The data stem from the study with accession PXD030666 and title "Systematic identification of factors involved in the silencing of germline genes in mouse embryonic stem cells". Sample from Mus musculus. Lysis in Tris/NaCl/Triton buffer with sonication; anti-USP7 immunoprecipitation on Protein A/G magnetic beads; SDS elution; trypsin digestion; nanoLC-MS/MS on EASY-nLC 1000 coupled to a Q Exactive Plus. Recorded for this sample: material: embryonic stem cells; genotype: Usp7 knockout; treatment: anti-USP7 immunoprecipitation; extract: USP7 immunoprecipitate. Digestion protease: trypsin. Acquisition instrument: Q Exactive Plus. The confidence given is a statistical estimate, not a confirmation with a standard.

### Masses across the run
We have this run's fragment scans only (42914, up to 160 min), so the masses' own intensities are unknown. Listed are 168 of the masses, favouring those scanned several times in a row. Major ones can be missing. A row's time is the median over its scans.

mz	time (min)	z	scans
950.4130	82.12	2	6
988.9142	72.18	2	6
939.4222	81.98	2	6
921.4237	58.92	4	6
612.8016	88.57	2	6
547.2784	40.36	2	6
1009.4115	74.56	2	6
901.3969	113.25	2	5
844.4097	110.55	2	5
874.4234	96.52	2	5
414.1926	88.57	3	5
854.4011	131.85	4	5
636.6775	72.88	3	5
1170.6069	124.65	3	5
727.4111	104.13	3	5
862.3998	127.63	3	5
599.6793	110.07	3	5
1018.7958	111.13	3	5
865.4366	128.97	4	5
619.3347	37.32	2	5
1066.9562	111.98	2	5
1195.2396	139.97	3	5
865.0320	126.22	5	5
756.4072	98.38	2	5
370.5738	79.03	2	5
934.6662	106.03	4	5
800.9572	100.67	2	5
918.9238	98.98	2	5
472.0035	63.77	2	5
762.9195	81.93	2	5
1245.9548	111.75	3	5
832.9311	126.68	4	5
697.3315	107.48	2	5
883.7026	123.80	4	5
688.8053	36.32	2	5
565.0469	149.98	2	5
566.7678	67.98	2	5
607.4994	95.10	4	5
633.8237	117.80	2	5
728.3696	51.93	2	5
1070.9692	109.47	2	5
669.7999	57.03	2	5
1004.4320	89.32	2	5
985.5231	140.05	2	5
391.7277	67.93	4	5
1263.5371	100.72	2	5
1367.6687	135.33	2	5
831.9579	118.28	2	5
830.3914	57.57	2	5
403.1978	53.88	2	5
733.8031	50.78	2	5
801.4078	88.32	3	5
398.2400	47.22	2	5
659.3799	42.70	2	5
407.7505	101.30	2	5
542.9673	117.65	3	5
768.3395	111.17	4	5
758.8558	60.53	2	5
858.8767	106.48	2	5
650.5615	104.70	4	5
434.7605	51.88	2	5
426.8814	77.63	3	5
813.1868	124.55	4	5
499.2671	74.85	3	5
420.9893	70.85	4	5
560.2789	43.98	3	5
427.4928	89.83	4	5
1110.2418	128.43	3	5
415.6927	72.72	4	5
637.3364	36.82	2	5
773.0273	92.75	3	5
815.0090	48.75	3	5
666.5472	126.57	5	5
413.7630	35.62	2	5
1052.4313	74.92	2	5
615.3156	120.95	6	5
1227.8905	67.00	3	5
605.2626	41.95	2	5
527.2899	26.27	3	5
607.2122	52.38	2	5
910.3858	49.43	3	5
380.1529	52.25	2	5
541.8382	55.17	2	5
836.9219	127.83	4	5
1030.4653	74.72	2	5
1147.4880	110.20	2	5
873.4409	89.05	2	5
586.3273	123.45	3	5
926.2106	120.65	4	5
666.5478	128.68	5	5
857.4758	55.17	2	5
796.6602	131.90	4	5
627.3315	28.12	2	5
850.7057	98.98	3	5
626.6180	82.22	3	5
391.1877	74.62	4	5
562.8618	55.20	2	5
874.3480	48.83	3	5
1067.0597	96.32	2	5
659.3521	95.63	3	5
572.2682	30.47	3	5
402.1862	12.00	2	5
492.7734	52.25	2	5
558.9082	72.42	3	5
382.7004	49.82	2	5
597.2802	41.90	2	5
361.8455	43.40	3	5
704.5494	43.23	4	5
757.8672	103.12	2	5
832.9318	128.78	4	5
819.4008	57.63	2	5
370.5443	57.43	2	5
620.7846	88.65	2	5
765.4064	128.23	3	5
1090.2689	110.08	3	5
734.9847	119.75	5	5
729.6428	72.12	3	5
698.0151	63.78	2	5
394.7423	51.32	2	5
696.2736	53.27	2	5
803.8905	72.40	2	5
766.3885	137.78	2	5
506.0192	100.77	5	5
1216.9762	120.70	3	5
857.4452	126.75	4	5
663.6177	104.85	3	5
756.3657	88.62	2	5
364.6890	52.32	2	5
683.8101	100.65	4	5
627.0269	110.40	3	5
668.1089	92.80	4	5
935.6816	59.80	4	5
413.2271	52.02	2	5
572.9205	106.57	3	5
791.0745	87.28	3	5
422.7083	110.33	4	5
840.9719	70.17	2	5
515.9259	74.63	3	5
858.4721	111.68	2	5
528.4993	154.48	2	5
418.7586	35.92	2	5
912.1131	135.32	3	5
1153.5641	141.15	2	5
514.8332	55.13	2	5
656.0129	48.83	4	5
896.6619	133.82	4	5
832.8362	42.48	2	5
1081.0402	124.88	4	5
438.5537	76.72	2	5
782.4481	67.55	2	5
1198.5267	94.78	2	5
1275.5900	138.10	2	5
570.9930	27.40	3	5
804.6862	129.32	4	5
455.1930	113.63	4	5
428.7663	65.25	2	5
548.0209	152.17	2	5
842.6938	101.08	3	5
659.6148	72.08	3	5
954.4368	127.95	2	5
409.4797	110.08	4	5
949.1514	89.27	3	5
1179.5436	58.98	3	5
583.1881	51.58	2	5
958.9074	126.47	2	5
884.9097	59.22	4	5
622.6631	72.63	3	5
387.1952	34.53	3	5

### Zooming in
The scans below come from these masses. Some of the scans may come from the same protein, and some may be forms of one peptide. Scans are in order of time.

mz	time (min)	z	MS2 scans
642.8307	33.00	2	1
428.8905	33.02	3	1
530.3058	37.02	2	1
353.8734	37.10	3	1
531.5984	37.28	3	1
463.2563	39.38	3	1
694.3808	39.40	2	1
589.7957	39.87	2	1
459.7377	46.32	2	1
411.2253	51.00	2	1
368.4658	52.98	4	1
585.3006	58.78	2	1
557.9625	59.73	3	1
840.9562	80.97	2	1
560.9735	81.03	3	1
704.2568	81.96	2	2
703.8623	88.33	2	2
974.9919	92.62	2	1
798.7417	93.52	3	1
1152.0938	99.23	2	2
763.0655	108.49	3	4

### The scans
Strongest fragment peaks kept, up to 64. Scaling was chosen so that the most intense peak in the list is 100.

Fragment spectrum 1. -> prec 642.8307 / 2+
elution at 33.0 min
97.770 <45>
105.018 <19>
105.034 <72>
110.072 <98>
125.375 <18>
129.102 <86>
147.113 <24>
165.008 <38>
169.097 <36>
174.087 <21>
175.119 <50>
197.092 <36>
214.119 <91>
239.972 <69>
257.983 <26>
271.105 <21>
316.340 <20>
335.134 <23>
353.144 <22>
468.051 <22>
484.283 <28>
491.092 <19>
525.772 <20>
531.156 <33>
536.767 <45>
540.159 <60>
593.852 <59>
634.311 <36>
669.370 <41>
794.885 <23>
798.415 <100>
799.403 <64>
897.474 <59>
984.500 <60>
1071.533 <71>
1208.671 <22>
Labelled peaks: y1 = 147.113, y4 = 484.283, y6 = 669.370, y7 = 798.415, y8 = 897.474, y9 = 984.500, y10 = 1071.533, b2 = 214.119, y1-H2O = 129.102, b2-NH3 = 197.092, prec-NH3²⁺ = 634.311, H immonium = 110.072
Match: VNSSVEANSHLK
How sure: confident
From: RIKEN cDNA 4933427D14 gene (4933427D14Rik, A0A0R4J1C3)

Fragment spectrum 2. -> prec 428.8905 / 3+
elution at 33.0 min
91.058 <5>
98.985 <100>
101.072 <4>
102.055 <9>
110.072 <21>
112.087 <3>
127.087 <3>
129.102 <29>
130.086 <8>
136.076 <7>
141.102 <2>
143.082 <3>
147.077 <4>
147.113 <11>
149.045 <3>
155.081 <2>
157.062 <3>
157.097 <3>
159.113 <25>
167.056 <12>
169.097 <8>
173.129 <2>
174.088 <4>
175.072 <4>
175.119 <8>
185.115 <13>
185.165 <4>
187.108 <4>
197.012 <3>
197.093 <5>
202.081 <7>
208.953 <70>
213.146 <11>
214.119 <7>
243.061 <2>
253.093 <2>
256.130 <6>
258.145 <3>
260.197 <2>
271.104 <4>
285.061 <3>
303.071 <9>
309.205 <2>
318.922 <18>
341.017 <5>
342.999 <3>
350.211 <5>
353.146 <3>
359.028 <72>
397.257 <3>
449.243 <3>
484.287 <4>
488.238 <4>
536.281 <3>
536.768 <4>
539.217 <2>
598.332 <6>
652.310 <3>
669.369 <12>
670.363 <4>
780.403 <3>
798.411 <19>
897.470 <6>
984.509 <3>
Same neutral mass as scan 1, at another charge and at about the same time. The peaks in common include scan 1's b2, y1, y4, y6, y7, y8 and y9.
Labelled peaks: y1 = 147.113, y2 = 260.197, y3 = 397.257, y4 = 484.287, y5 = 598.332, y6 = 669.369, y7 = 798.411, y8 = 897.470, y8²⁺ = 449.243, y9 = 984.509, y10²⁺ = 536.281, b2 = 214.119, y1-H2O = 129.102, y1-NH3 = 130.086, y7-H2O = 780.403, b2-NH3 = 197.093, E immonium = 102.055, H immonium = 110.072
Match: VNSSVEANSHLK
How sure: confident
From: RIKEN cDNA 4933427D14 gene (4933427D14Rik, A0A0R4J1C3)

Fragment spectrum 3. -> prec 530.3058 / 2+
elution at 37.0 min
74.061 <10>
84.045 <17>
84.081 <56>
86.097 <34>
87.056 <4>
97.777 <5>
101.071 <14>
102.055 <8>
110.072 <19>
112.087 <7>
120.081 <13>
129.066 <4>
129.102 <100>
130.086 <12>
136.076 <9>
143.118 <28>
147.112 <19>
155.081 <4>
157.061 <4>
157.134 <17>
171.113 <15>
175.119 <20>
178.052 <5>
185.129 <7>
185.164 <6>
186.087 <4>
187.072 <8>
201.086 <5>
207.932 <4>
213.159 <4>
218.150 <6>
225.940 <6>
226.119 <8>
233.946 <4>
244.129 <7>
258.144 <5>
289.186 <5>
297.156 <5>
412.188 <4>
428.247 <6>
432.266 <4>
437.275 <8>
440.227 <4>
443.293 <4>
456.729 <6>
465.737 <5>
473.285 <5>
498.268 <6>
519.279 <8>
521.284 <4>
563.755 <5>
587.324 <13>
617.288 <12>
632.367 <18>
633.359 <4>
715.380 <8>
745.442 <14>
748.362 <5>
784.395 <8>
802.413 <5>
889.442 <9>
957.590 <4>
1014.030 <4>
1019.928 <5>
Labelled peaks: y1 = 147.112, y2 = 218.150, y3 = 289.186, y5 = 519.279, y6 = 632.367, y7 = 745.442, y8²⁺ = 437.275, b2 = 187.072, b4 = 428.247, y1-H2O = 129.102, y1-NH3 = 130.086, b3-H2O = 297.156, T immonium = 74.061, E-H2O immonium = 84.045, K-NH3 immonium = 84.081, L/I immonium = 86.097, E immonium = 102.055
Match: ADKILTEAAK
How sure: confident
From: DNA repair protein RAD51 homolog 1 (Rad51, Q08297)

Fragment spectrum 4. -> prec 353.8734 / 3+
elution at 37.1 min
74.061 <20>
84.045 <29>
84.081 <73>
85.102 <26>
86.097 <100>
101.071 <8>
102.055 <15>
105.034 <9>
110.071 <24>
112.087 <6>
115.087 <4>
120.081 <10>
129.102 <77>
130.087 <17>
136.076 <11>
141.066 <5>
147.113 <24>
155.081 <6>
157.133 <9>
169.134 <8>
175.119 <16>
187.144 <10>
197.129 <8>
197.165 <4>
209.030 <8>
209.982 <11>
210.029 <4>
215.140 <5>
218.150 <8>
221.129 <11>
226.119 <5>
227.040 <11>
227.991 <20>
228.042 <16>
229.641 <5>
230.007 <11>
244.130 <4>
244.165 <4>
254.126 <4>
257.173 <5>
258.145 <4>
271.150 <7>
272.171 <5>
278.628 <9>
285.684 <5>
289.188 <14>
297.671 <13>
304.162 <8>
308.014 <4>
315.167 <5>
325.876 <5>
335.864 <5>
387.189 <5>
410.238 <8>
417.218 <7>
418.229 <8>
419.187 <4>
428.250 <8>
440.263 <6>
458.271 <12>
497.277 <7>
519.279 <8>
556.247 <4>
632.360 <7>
The same neutral mass as scan 3, in a different charge state and at about the same time. Recurring here: that scan's b4, y1, y2, y3, y5 and y6.
Labelled peaks: y1 = 147.113, y1²⁺ = 74.061, y2 = 218.150, y3 = 289.188, y4 = 418.229, y5 = 519.279, y6 = 632.360, b3 = 315.167, b4 = 428.250, y1-H2O = 129.102, y1-NH3 = 130.087, b4-H2O = 410.238, E-H2O immonium = 84.045, K-NH3 immonium = 84.081, L/I immonium = 86.097, E immonium = 102.055
Match: ADKILTEAAK
How sure: confident
From: DNA repair protein RAD51 homolog 1 (Rad51, Q08297)

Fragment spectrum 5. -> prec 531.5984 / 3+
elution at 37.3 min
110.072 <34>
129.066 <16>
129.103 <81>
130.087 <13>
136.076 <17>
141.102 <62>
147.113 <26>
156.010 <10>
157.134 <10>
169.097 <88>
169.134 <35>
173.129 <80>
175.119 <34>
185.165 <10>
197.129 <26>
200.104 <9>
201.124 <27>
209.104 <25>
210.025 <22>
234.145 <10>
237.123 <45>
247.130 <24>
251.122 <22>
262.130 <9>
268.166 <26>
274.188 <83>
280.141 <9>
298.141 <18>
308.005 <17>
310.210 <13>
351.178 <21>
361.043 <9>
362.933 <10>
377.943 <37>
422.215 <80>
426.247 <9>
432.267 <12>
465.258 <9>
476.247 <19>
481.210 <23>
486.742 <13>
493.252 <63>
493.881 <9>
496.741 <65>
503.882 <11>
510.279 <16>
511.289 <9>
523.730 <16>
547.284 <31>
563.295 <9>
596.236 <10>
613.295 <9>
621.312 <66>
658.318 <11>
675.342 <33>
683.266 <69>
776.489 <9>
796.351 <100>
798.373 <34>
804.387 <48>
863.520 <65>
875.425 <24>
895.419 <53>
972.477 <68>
Labelled peaks: y1 = 175.119, y2 = 274.188, y4 = 476.247, y5 = 547.284, y6 = 675.342, y7 = 804.387, y8 = 875.425, y9 = 972.477, y9²⁺ = 486.742, b2 = 209.104, b3 = 280.141, b4 = 351.178, b5 = 422.215, b6 = 493.252, b6²⁺ = 247.130, b7 = 621.312, y6-NH3 = 658.318, y12-NH3²⁺ = 613.295, b3-H2O = 262.130, a6 = 465.258, PAE internal = 298.141, H immonium = 110.072
Match: HAAAAAQPAEQASDVR
How sure: confident
From: RIKEN cDNA 4933427D14 gene (4933427D14Rik, A0A0R4J1C3)

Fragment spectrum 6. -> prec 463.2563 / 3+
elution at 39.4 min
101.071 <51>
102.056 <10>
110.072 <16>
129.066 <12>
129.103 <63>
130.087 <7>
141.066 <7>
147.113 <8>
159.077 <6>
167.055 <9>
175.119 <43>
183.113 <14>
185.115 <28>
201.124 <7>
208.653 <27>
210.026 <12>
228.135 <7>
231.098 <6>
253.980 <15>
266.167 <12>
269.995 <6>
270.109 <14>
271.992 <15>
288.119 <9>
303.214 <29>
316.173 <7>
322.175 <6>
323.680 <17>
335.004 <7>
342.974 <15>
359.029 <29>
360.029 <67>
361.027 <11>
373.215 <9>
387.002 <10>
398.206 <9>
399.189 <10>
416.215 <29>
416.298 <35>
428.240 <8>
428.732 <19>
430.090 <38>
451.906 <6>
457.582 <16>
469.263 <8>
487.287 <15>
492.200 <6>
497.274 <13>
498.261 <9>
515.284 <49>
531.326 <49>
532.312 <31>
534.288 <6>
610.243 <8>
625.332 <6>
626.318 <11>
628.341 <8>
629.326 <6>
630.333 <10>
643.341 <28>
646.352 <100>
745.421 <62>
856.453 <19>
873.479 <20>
Labelled peaks: y1 = 175.119, y2 = 303.214, y3 = 416.298, y3²⁺ = 208.653, y4 = 531.326, y4²⁺ = 266.167, y5 = 646.352, y5²⁺ = 323.680, y6 = 745.421, y6²⁺ = 373.215, y7 = 873.479, y11²⁺ = 630.333, b4 = 416.215, b5 = 515.284, b6 = 643.341, b6²⁺ = 322.175, y5-H2O = 628.341, y5-NH3 = 629.326, y7-NH3 = 856.453, y7-H2O²⁺ = 428.240, y7-NH3²⁺ = 428.732, b4-H2O = 398.206, b4-NH3 = 399.189, b5-H2O = 497.274, b5-NH3 = 498.261, b6-H2O = 625.332, b6-NH3 = 626.318, a5 = 487.287, prec-NH3³⁺ = 457.582, GT-H2O internal = 141.066, GT internal = 159.077, VQ internal = 228.135, TE internal = 231.098, GTE-H2O internal = 270.109, GTE internal = 288.119, Q immonium = 101.071, E immonium = 102.056
Match: KGTEVQVDDIKR
How sure: confident
From: RuvB-like 2 (Ruvbl2, Q9WTM5)

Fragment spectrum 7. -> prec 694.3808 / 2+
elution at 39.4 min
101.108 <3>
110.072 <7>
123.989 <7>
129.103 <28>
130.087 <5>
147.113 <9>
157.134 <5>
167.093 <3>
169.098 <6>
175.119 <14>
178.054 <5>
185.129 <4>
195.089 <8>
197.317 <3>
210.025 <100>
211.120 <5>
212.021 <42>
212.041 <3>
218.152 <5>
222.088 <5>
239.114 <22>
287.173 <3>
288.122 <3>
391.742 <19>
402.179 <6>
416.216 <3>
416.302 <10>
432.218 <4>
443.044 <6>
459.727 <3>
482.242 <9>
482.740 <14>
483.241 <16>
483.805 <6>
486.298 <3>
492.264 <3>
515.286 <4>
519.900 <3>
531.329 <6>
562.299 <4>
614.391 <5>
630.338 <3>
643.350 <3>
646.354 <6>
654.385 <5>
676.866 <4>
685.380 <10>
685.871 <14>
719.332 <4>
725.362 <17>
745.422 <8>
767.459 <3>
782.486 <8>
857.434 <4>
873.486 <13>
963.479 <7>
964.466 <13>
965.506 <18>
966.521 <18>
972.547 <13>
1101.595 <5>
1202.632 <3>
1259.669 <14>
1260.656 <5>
The same neutral mass as scan 6, in a different charge state and at about the same time. Shared peaks include that scan's b6, y1, y3, y4, y5, y6, y7 and y11²⁺.
Labelled peaks: y1 = 175.119, y3 = 416.302, y4 = 531.329, y5 = 646.354, y6 = 745.422, y7 = 873.486, y8 = 972.547, y9 = 1101.595, y10 = 1202.632, y11 = 1259.669, y11²⁺ = 630.338, b3 = 287.173, b4 = 416.216, b5 = 515.286, b6 = 643.350, b8 = 857.434, b2-NH3 = 169.098, a1 = 101.108, prec-H2O²⁺ = 685.380, prec-NH3²⁺ = 685.871, GTE internal = 288.122
Match: KGTEVQVDDIKR
How sure: confident
From: RuvB-like 2 (Ruvbl2, Q9WTM5)

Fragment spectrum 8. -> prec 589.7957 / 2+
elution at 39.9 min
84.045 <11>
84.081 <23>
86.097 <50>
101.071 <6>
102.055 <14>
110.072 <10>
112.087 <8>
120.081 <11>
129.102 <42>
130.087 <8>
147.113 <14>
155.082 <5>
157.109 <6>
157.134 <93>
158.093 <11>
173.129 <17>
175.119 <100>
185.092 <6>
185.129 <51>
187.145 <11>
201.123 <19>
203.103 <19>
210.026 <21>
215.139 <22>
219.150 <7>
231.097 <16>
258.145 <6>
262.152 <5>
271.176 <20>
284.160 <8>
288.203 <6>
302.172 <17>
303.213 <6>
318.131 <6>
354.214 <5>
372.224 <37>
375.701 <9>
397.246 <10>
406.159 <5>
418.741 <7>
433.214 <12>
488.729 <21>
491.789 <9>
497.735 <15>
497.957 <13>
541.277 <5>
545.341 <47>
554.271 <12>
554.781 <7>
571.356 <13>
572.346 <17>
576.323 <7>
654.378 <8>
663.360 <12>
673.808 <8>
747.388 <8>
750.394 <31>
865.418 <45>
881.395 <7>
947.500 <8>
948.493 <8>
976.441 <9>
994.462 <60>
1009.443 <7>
Labelled peaks: y1 = 175.119, y2 = 303.213, y4 = 576.323, y5 = 663.360, y6 = 750.394, y6²⁺ = 375.701, y7 = 865.418, y7²⁺ = 433.214, y8 = 994.462, y8²⁺ = 497.735, y9²⁺ = 554.271, b2 = 185.129, y1-H2O = 157.109, y1-NH3 = 158.093, y8-H2O²⁺ = 488.729, a2 = 157.134, E-H2O immonium = 84.045, K-NH3 immonium = 84.081, L/I immonium = 86.097, E immonium = 102.055, R-NH3 immonium = 112.087
Match: ALEDSSC(cam)LKR
How sure: confident
From: LIM domain only 7 (Lmo7, A0AAQ4VMW3)

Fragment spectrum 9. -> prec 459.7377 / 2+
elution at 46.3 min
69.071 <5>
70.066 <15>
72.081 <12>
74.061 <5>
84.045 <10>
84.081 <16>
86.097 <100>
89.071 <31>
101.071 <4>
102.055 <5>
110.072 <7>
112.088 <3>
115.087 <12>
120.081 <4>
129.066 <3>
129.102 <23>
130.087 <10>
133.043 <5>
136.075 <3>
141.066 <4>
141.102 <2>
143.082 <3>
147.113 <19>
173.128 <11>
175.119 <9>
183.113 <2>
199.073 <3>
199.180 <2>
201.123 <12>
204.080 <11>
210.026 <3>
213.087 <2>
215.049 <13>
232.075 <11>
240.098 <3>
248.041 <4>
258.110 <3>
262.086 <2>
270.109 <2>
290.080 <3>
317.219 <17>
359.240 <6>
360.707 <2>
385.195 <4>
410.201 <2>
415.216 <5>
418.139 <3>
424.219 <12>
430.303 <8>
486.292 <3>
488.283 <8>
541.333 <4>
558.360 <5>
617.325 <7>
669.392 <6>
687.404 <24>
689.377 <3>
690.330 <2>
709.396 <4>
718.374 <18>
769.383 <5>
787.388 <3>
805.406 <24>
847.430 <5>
Labelled peaks: y1 = 147.113, y3 = 317.219, y4 = 430.303, y5 = 558.360, y6 = 687.404, y7 = 847.430, y7²⁺ = 424.219, b2 = 232.075, y1-H2O = 129.102, y1-NH3 = 130.087, y5-NH3 = 541.333, y6-H2O = 669.392, y7-H2O²⁺ = 415.216, a2 = 204.080, EQ-H2O internal = 240.098, EQ internal = 258.110, C(cam)E-CO internal = 262.086, C(cam)E internal = 290.080, C(cam)EQ internal = 418.139, E-H2O immonium = 84.045, K-NH3 immonium = 84.081, L/I immonium = 86.097, Q immonium = 101.071, E immonium = 102.055, C(cam) immonium = 133.043
Match: AC(cam)EQIGLK
How sure: confident
From: LIM domain only 7 (Lmo7, A0AAQ4VMW3)

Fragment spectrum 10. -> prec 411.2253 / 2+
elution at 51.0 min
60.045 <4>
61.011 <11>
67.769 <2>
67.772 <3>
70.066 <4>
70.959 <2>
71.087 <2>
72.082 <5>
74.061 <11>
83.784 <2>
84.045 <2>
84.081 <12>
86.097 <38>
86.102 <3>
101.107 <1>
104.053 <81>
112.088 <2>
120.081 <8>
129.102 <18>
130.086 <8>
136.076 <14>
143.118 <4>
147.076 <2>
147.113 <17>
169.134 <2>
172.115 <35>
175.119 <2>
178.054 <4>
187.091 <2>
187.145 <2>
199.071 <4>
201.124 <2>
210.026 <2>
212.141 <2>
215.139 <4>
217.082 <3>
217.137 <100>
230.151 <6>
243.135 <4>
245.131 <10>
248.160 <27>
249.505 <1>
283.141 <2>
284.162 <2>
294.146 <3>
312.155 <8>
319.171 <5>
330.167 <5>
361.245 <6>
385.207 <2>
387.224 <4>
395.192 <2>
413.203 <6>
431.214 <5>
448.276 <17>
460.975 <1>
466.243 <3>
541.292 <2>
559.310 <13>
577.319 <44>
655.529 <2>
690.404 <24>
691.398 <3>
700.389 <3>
Labelled peaks: y1 = 147.113, y2 = 248.160, y3 = 361.245, y4 = 448.276, y5 = 577.319, y6 = 690.404, b2 = 245.131, y1-H2O = 129.102, y1-NH3 = 130.086, y2-H2O = 230.151, y5-H2O = 559.310, a2 = 217.137, LT-CO internal = 187.145, ES-H2O internal = 199.071, SL internal = 201.124, LT internal = 215.139, ES internal = 217.082, IE internal = 243.135, IES-H2O internal = 312.155, IES internal = 330.167, ESLT internal = 431.214, S immonium = 60.045, T immonium = 74.061, E-H2O immonium = 84.045, K-NH3 immonium = 84.081, L/I immonium = 86.097, K immonium = 101.107, M immonium = 104.053
Match: MIESLTK
How sure: confident
From: RuvB-like 2 (Ruvbl2, Q9WTM5)

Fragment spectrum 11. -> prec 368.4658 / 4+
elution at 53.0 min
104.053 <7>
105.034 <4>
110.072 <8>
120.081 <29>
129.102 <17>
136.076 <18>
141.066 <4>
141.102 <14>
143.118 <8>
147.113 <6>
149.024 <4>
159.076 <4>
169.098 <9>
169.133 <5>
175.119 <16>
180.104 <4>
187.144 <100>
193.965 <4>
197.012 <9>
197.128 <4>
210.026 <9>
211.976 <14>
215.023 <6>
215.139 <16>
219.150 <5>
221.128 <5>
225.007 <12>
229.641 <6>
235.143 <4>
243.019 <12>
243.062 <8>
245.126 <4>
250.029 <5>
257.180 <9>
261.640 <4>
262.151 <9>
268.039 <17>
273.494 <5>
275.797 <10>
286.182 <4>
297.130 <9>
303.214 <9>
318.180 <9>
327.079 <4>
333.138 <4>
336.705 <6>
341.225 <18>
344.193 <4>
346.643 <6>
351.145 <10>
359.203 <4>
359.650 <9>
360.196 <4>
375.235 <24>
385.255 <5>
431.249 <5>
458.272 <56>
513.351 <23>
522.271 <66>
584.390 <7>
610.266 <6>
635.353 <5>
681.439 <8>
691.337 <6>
Labelled peaks: y1 = 147.113, y2 = 303.214, y4 = 513.351, y4²⁺ = 257.180, y5 = 584.390, y6 = 681.439, y6²⁺ = 341.225, b3 = 344.193, b4²⁺ = 221.128, b6 = 691.337, y1-H2O = 129.102, Y immonium = 136.076
Match: SKQPSYVPAPLRK
How sure: confident
From: LIM domain only 7 (Lmo7, A0AAQ4VMW3)

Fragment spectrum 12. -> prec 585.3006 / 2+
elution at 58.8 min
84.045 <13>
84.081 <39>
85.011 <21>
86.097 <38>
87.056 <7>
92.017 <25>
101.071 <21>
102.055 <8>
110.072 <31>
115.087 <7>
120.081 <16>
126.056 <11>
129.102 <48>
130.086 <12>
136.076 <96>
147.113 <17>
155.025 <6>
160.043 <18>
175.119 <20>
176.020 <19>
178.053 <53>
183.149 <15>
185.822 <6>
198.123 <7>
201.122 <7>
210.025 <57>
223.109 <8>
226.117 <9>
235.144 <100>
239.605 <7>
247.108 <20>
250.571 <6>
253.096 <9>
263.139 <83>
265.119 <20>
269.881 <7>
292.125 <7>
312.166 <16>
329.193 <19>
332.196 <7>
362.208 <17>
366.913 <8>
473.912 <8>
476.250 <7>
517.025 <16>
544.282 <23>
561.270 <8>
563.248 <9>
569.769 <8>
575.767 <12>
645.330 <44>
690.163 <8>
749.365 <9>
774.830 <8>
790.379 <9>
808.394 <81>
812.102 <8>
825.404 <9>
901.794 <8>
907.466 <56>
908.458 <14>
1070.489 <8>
Labelled peaks: y1 = 175.119, y3 = 329.193, y5 = 544.282, y6 = 645.330, y7 = 808.394, y8 = 907.466, b2 = 263.139, b3 = 362.208, y3-NH3 = 312.166, y7-H2O = 790.379, a2 = 235.144, QP-CO internal = 198.123, QP internal = 226.117, YT-H2O internal = 247.108, YT internal = 265.119, Q-NH3 immonium = 84.045, Q immonium = 101.071, Y immonium = 136.076
Match: VYVYTSQPGR
How sure: confident
From: RIKEN cDNA 4933427D14 gene (4933427D14Rik, A0A0R4J1C3)

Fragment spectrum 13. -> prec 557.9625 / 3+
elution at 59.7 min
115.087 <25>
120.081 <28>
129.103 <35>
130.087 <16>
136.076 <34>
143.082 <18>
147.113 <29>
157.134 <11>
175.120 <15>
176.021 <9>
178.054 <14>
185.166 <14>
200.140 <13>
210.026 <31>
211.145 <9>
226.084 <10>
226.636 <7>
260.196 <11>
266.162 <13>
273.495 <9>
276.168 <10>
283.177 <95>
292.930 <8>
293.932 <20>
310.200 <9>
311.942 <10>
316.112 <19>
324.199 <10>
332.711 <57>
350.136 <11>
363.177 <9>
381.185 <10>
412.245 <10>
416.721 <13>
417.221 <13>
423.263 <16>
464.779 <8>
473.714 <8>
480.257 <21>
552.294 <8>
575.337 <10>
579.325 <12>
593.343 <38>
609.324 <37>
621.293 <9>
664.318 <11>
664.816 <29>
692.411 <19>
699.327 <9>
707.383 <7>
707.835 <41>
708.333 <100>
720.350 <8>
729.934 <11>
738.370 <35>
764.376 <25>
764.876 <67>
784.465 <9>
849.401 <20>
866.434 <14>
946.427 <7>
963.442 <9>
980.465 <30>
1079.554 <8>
Labelled peaks: y1 = 147.113, y2 = 260.196, y3 = 423.263, y4 = 552.294, y5 = 609.324, y6 = 738.370, y7 = 866.434, y8 = 980.465, y9 = 1079.554, b2 = 266.162, b3 = 381.185, b4 = 480.257, b5 = 593.343, b6 = 692.411, y1-H2O = 129.103, y1-NH3 = 130.087, y6-H2O = 720.350, y7-NH3 = 849.401, y8-NH3 = 963.442, b3-H2O = 363.177, b5-H2O = 575.337, EGE internal = 316.112, GEY internal = 350.136, Y immonium = 136.076
Match: HKDVIVNQEGEYIK
How sure: confident
From: Isoform 2 of Echinoderm microtubule-associated protein-like 4 (Eml4, Q3UMY5-2)

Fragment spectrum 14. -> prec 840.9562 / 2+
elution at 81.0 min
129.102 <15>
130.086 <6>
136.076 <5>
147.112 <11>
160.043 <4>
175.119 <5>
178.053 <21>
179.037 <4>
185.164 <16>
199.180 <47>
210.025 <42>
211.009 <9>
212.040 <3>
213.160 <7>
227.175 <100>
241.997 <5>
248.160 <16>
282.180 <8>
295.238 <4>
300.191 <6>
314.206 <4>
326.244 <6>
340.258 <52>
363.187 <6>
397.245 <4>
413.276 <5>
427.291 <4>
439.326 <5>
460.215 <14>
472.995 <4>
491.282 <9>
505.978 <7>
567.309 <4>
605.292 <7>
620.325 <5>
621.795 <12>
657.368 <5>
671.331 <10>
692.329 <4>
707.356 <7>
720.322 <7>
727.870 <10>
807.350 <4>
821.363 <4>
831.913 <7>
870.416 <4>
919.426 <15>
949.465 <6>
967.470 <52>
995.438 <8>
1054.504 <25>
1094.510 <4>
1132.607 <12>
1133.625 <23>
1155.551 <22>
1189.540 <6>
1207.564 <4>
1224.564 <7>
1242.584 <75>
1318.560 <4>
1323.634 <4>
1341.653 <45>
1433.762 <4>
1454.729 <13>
Labelled peaks: y1 = 147.112, y2 = 248.160, y3 = 363.187, y4 = 491.282, y5 = 620.325, y6 = 707.356, y7 = 870.416, y8 = 967.470, y9 = 1054.504, y10 = 1155.551, y11 = 1242.584, y11²⁺ = 621.795, y12 = 1341.653, y12²⁺ = 671.331, y13 = 1454.729, y13²⁺ = 727.870, b2 = 227.175, b3 = 340.258, b4 = 439.326, b13 = 1433.762, y1-H2O = 129.102, y1-NH3 = 130.086, y8-H2O = 949.465, y11-H2O = 1224.564, y12-H2O = 1323.634, a2 = 199.180, IV-CO internal = 185.164, IV internal = 213.160, IVS-H2O internal = 282.180, IVS internal = 300.191, LIV internal = 326.244, LIVS internal = 413.276, PYSEK internal = 605.292, PYSEKD internal = 720.322, Y immonium = 136.076
Match: LLIVSTSPYSEKDTK
How sure: confident
From: RuvB-like 2 (Ruvbl2, Q9WTM5)

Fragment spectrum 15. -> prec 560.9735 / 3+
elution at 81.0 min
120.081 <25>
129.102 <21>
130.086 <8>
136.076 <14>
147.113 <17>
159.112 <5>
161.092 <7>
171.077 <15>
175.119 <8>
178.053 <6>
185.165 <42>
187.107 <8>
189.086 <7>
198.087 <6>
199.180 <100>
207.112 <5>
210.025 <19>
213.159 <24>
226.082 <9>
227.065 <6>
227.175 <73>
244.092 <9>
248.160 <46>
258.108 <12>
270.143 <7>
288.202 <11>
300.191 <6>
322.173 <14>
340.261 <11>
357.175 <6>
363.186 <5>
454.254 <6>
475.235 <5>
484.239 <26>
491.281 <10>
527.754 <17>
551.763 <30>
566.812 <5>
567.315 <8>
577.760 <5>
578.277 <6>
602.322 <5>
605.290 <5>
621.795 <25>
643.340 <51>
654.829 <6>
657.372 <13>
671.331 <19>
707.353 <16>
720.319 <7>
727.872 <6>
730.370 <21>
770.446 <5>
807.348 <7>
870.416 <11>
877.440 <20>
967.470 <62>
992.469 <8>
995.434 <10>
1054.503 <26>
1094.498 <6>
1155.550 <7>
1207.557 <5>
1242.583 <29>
Same neutral mass as scan 14, in a different charge state and at about the same time. Shared peaks include scan 14's y7, y8, y9, y10, y11, y11²⁺, y12²⁺ and y13²⁺.
Labelled peaks: y1 = 147.113, y2 = 248.160, y3 = 363.186, y4 = 491.281, y6 = 707.353, y7 = 870.416, y8 = 967.470, y8²⁺ = 484.239, y9 = 1054.503, y9²⁺ = 527.754, y10 = 1155.550, y10²⁺ = 578.277, y11 = 1242.583, y11²⁺ = 621.795, y12²⁺ = 671.331, y13²⁺ = 727.872, b2 = 227.175, b3 = 340.261, y1-H2O = 129.102, y1-NH3 = 130.086, y8-H2O²⁺ = 475.235, a2 = 199.180, VS-CO internal = 159.112, ST-CO internal = 161.092, ST-H2O internal = 171.077, IV-CO internal = 185.165, VS internal = 187.107, ST internal = 189.086, IV internal = 213.159, IVS internal = 300.191, PYSEK internal = 605.290, PYSEKD internal = 720.319, Y immonium = 136.076
Match: LLIVSTSPYSEKDTK
How sure: confident
From: RuvB-like 2 (Ruvbl2, Q9WTM5)

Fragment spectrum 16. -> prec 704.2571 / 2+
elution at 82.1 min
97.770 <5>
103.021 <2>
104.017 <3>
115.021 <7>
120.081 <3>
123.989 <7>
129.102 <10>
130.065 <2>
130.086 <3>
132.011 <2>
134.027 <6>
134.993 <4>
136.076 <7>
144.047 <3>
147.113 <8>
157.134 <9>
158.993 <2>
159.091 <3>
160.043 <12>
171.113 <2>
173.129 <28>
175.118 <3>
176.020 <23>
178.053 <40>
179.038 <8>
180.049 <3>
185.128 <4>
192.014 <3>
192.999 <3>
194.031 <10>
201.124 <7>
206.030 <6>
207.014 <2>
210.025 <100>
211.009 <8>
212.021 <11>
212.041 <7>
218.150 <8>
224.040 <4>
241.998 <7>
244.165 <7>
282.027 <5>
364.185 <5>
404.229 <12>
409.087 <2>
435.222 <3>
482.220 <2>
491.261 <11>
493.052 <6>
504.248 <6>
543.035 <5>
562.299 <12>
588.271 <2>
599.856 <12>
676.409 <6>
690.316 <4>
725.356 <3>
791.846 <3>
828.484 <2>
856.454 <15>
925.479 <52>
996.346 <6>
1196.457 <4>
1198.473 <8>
Labelled peaks: -
Match: unknown

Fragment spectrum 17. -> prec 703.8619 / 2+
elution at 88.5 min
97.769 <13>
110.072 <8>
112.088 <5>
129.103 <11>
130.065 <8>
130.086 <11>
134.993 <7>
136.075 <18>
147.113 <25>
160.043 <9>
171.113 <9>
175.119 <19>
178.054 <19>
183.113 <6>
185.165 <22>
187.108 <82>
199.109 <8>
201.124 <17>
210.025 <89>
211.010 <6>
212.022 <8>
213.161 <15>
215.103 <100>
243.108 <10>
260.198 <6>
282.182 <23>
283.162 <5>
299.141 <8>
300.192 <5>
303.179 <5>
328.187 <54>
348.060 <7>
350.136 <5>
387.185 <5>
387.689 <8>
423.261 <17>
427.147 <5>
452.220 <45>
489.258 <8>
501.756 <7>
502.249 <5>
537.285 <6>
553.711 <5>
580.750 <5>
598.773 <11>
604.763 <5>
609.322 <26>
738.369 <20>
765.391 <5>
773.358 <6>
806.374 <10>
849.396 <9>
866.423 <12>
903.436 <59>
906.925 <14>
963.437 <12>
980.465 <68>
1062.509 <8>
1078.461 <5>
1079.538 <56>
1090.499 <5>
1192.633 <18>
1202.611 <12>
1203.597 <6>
Relative to scan 13, the neutral mass is about 265.16 Da lighter. Shared peaks include that scan's y1, y2, y3, y5, y6, y7, y8 and y9. Shifted by that mass: scan 13's b4 to 215.103 (b2 here), b5 to 328.187 (b3 here).
Labelled peaks: y1 = 147.113, y2 = 260.198, y3 = 423.261, y5 = 609.322, y6 = 738.369, y7 = 866.423, y8 = 980.465, y9 = 1079.538, y10 = 1192.633, b2 = 215.103, b3 = 328.187, y1-H2O = 129.103, y1-NH3 = 130.086, y7-NH3 = 849.396, y8-NH3 = 963.437, y9-NH3 = 1062.509, a2 = 187.108, a3 = 300.192, VI-CO internal = 185.165, VI internal = 213.161, NQ internal = 243.108, GEY internal = 350.136, Y immonium = 136.075
Match: DVIVNQEGEYIK
How sure: confident
From: Isoform 2 of Echinoderm microtubule-associated protein-like 4 (Eml4, Q3UMY5-2)

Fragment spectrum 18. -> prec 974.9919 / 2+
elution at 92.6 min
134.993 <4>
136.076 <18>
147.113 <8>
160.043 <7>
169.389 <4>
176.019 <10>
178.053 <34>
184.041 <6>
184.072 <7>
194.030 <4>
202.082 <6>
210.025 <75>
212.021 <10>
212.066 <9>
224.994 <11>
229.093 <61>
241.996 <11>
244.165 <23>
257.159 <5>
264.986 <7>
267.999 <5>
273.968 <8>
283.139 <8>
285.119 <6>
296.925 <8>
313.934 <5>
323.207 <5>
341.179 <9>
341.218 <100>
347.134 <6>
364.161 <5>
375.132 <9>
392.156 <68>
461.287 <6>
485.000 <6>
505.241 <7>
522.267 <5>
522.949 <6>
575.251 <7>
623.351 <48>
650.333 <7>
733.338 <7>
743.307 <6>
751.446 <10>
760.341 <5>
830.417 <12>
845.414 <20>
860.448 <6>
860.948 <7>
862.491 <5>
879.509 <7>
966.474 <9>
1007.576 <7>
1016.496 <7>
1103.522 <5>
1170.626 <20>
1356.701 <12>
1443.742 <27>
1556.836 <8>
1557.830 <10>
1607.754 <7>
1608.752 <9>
Labelled peaks: y1 = 147.113, y2 = 244.165, y3 = 341.218, y6 = 623.351, y7 = 751.446, y8 = 879.509, y9 = 1007.576, b13 = 1608.752, y3-H2O = 323.207, prec-NH3²⁺ = 966.474, PGQ internal = 283.139
Match: ISFM(ox)NWFQQKPGQPPK
How sure: leaning
Other candidates: ISFMNW(ox)FQQKPGQPPK [doubtful]
The doubt is over which residue is modified.
From: MRP5 (Ighv9-4, Q925S1)

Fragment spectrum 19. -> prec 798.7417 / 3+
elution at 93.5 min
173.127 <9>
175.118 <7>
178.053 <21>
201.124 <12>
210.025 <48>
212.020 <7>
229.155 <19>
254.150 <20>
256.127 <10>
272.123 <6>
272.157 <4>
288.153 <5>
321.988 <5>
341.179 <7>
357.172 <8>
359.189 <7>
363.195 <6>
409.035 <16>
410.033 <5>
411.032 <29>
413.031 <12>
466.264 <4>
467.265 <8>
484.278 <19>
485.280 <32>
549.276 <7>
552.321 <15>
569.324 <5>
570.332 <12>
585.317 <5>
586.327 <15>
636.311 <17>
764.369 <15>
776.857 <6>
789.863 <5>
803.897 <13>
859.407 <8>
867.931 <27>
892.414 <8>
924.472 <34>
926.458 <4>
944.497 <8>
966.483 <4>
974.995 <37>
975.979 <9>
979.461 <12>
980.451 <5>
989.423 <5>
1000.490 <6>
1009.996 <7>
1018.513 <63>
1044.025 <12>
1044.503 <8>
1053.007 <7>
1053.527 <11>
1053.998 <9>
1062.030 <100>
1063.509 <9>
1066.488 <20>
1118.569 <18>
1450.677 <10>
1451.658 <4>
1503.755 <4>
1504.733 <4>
Labelled peaks: y1 = 175.118, y3 = 363.195, y4 = 549.276, y5 = 636.311, y6 = 764.369, y7 = 892.414, y8 = 979.461, y9 = 1066.488, y13 = 1450.677, y14²⁺ = 803.897, y15²⁺ = 867.931, y16²⁺ = 924.472, y17²⁺ = 974.995, y18²⁺ = 1018.513, y19²⁺ = 1062.030, y20²⁺ = 1118.569, b3 = 272.157, b4 = 359.189, y15-NH3²⁺ = 859.407, y17-NH3²⁺ = 966.483, y18-NH3²⁺ = 1009.996, y19-H2O²⁺ = 1053.007, y19-NH3²⁺ = 1053.527, b3-H2O = 254.150, b4-H2O = 341.179, SL-CO internal = 173.127, SL internal = 201.124, PSS internal = 272.123, SLS internal = 288.153
Match: ASLSSTLQRPSSLSSQQSWSTR
How sure: confident
From: LIM domain only 7 (Lmo7, A0AAQ4VMW3)

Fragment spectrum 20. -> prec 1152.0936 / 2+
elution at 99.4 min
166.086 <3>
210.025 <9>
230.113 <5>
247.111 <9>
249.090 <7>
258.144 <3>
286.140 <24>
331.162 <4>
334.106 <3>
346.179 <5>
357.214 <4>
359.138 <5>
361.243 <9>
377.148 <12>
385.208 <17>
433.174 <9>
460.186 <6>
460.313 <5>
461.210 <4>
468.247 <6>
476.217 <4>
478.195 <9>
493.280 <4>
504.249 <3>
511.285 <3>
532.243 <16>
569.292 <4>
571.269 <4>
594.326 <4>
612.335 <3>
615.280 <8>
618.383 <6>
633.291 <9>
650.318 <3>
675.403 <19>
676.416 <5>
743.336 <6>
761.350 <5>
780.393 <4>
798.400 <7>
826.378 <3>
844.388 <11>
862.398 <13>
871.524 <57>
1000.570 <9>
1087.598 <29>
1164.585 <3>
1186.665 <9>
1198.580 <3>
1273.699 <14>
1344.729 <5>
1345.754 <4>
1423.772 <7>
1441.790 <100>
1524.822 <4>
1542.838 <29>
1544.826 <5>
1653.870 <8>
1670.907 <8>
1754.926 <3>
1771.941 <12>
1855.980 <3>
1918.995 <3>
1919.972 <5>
Labelled peaks: y3 = 361.243, y4 = 460.313, y6 = 618.383, y7 = 675.403, y9 = 871.524, y10 = 1000.570, y11 = 1087.598, y12 = 1186.665, y13 = 1273.699, y14 = 1344.729, y15 = 1441.790, y16 = 1542.838, y17 = 1670.907, y18 = 1771.941, y19 = 1918.995, b3 = 286.140, b4 = 385.208, b5 = 532.243, b6 = 633.291, b7 = 761.350, b8 = 862.398, y15-H2O = 1423.772, y16-H2O = 1524.822, y17-NH3 = 1653.870, y18-NH3 = 1754.926, b5-CH4SO = 468.247, b6-CH4SO = 569.292, b6-H2O = 615.280, b7-H2O = 743.336, b8-CH4SO = 798.400, b8-H2O = 844.388, b12-H2O = 1198.580, a3 = 258.144, a4 = 357.214, a5 = 504.249, TQ internal = 230.113, VM(ox) internal = 247.111, M(ox)T internal = 249.090, TQT internal = 331.162, VVM(ox) internal = 346.179, M(ox)TQ-H2O internal = 359.138, M(ox)TQ internal = 377.148, DVVM(ox) internal = 461.210, VM(ox)TQ internal = 476.217, M(ox)TQT internal = 478.195, PVGGTV internal = 511.285, PASVSE internal = 571.269
Match: ADVVM(ox)TQTPASVSEPVGGTVTIK
How sure: leaning

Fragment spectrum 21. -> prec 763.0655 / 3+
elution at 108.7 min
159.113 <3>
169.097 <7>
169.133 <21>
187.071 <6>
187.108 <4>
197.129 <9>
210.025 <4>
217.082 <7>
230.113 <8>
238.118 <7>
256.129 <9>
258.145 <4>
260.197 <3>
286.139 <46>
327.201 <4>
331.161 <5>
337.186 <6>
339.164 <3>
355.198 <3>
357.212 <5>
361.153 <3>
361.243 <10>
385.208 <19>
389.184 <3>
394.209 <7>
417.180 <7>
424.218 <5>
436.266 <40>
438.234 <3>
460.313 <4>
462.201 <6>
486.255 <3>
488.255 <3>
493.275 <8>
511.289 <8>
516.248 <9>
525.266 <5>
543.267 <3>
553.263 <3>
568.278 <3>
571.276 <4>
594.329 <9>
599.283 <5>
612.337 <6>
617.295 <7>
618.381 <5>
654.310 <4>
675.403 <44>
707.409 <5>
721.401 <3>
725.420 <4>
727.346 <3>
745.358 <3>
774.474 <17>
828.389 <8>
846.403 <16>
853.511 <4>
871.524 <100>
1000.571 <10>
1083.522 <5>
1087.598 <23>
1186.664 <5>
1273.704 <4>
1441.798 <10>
Labelled peaks: y2 = 260.197, y3 = 361.243, y4 = 460.313, y6 = 618.381, y7 = 675.403, y8 = 774.474, y9 = 871.524, y9²⁺ = 436.266, y10 = 1000.571, y11 = 1087.598, y12 = 1186.664, y13 = 1273.704, y15 = 1441.798, y15²⁺ = 721.401, b2 = 187.071, b3 = 286.139, b4 = 385.208, b5 = 516.248, b6 = 617.295, b7 = 745.358, b8 = 846.403, y9-H2O = 853.511, b6-H2O = 599.283, b7-H2O = 727.346, b8-H2O = 828.389, b11-H2O = 1083.522, a3 = 258.145, a4 = 357.212, a5 = 488.255, SV-CO internal = 159.113, PA internal = 169.097, PV-CO internal = 169.133, SV internal = 187.108, PV internal = 197.129, SE internal = 217.082, TQ internal = 230.113, PAS-H2O internal = 238.118, PAS internal = 256.129, TQT internal = 331.161, PASV internal = 355.198, MTQ internal = 361.153, MTQT internal = 462.201, PVGGTV internal = 511.289, PASVSE internal = 571.276
Match: ADVVMTQTPASVSEPVGGTVTIK
How sure: leaning

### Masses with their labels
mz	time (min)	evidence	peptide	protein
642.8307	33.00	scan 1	VNSSVEANSHLK	RIKEN cDNA 4933427D14 gene (A0A0R4J1C3)
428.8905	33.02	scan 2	VNSSVEANSHLK	RIKEN cDNA 4933427D14 gene (A0A0R4J1C3)
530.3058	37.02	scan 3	ADKILTEAAK	Rad51
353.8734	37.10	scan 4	ADKILTEAAK	Rad51
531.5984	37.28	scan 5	HAAAAAQPAEQASDVR	RIKEN cDNA 4933427D14 gene (A0A0R4J1C3)
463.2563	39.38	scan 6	KGTEVQVDDIKR	Ruvbl2
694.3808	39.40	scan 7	KGTEVQVDDIKR	Ruvbl2
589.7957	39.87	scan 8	ALEDSSC(cam)LKR	Lmo7
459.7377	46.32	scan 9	AC(cam)EQIGLK	Lmo7
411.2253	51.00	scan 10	MIESLTK	Ruvbl2
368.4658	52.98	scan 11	SKQPSYVPAPLRK	Lmo7
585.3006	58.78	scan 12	VYVYTSQPGR	RIKEN cDNA 4933427D14 gene (A0A0R4J1C3)
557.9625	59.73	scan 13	HKDVIVNQEGEYIK	Eml4
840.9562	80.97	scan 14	LLIVSTSPYSEKDTK	Ruvbl2
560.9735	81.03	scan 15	LLIVSTSPYSEKDTK	Ruvbl2
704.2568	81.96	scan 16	unassigned	-
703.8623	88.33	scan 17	DVIVNQEGEYIK	Eml4
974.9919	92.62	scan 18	ISFM(ox)NWFQQKPGQPPK (site uncertain)	Ighv9-4
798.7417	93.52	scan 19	ASLSSTLQRPSSLSSQQSWSTR	Lmo7
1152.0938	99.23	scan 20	ADVVM(ox)TQTPASVSEPVGGTVTIK (uncertain)	-
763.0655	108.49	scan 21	ADVVMTQTPASVSEPVGGTVTIK (uncertain)	-

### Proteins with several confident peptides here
- Scans 1, 2, 5 and 12: 3 peptides of RIKEN cDNA 4933427D14 gene (4933427D14Rik, A0A0R4J1C3). These scans cover residues 165-174, 689-700 and 706-721 of its 959 residues.
- Scans 6, 7, 10, 14 and 15: 3 peptides of RuvB-like 2 (Ruvbl2, Q9WTM5). These scans cover residues 178-184, 354-368 and 417-428 of its 463 residues.
- Scans 8, 9, 11 and 19: 4 peptides of LIM domain only 7 (Lmo7, A0AAQ4VMW3). These scans cover residues 79-86, 155-164, 266-278 and 860-881 of its 1713 residues.
- Scans 13 and 17: 2 peptides of Isoform 2 of Echinoderm microtubule-associated protein-like 4 (Eml4, Q3UMY5-2). These scans cover residues 157-170 of its 919 residues.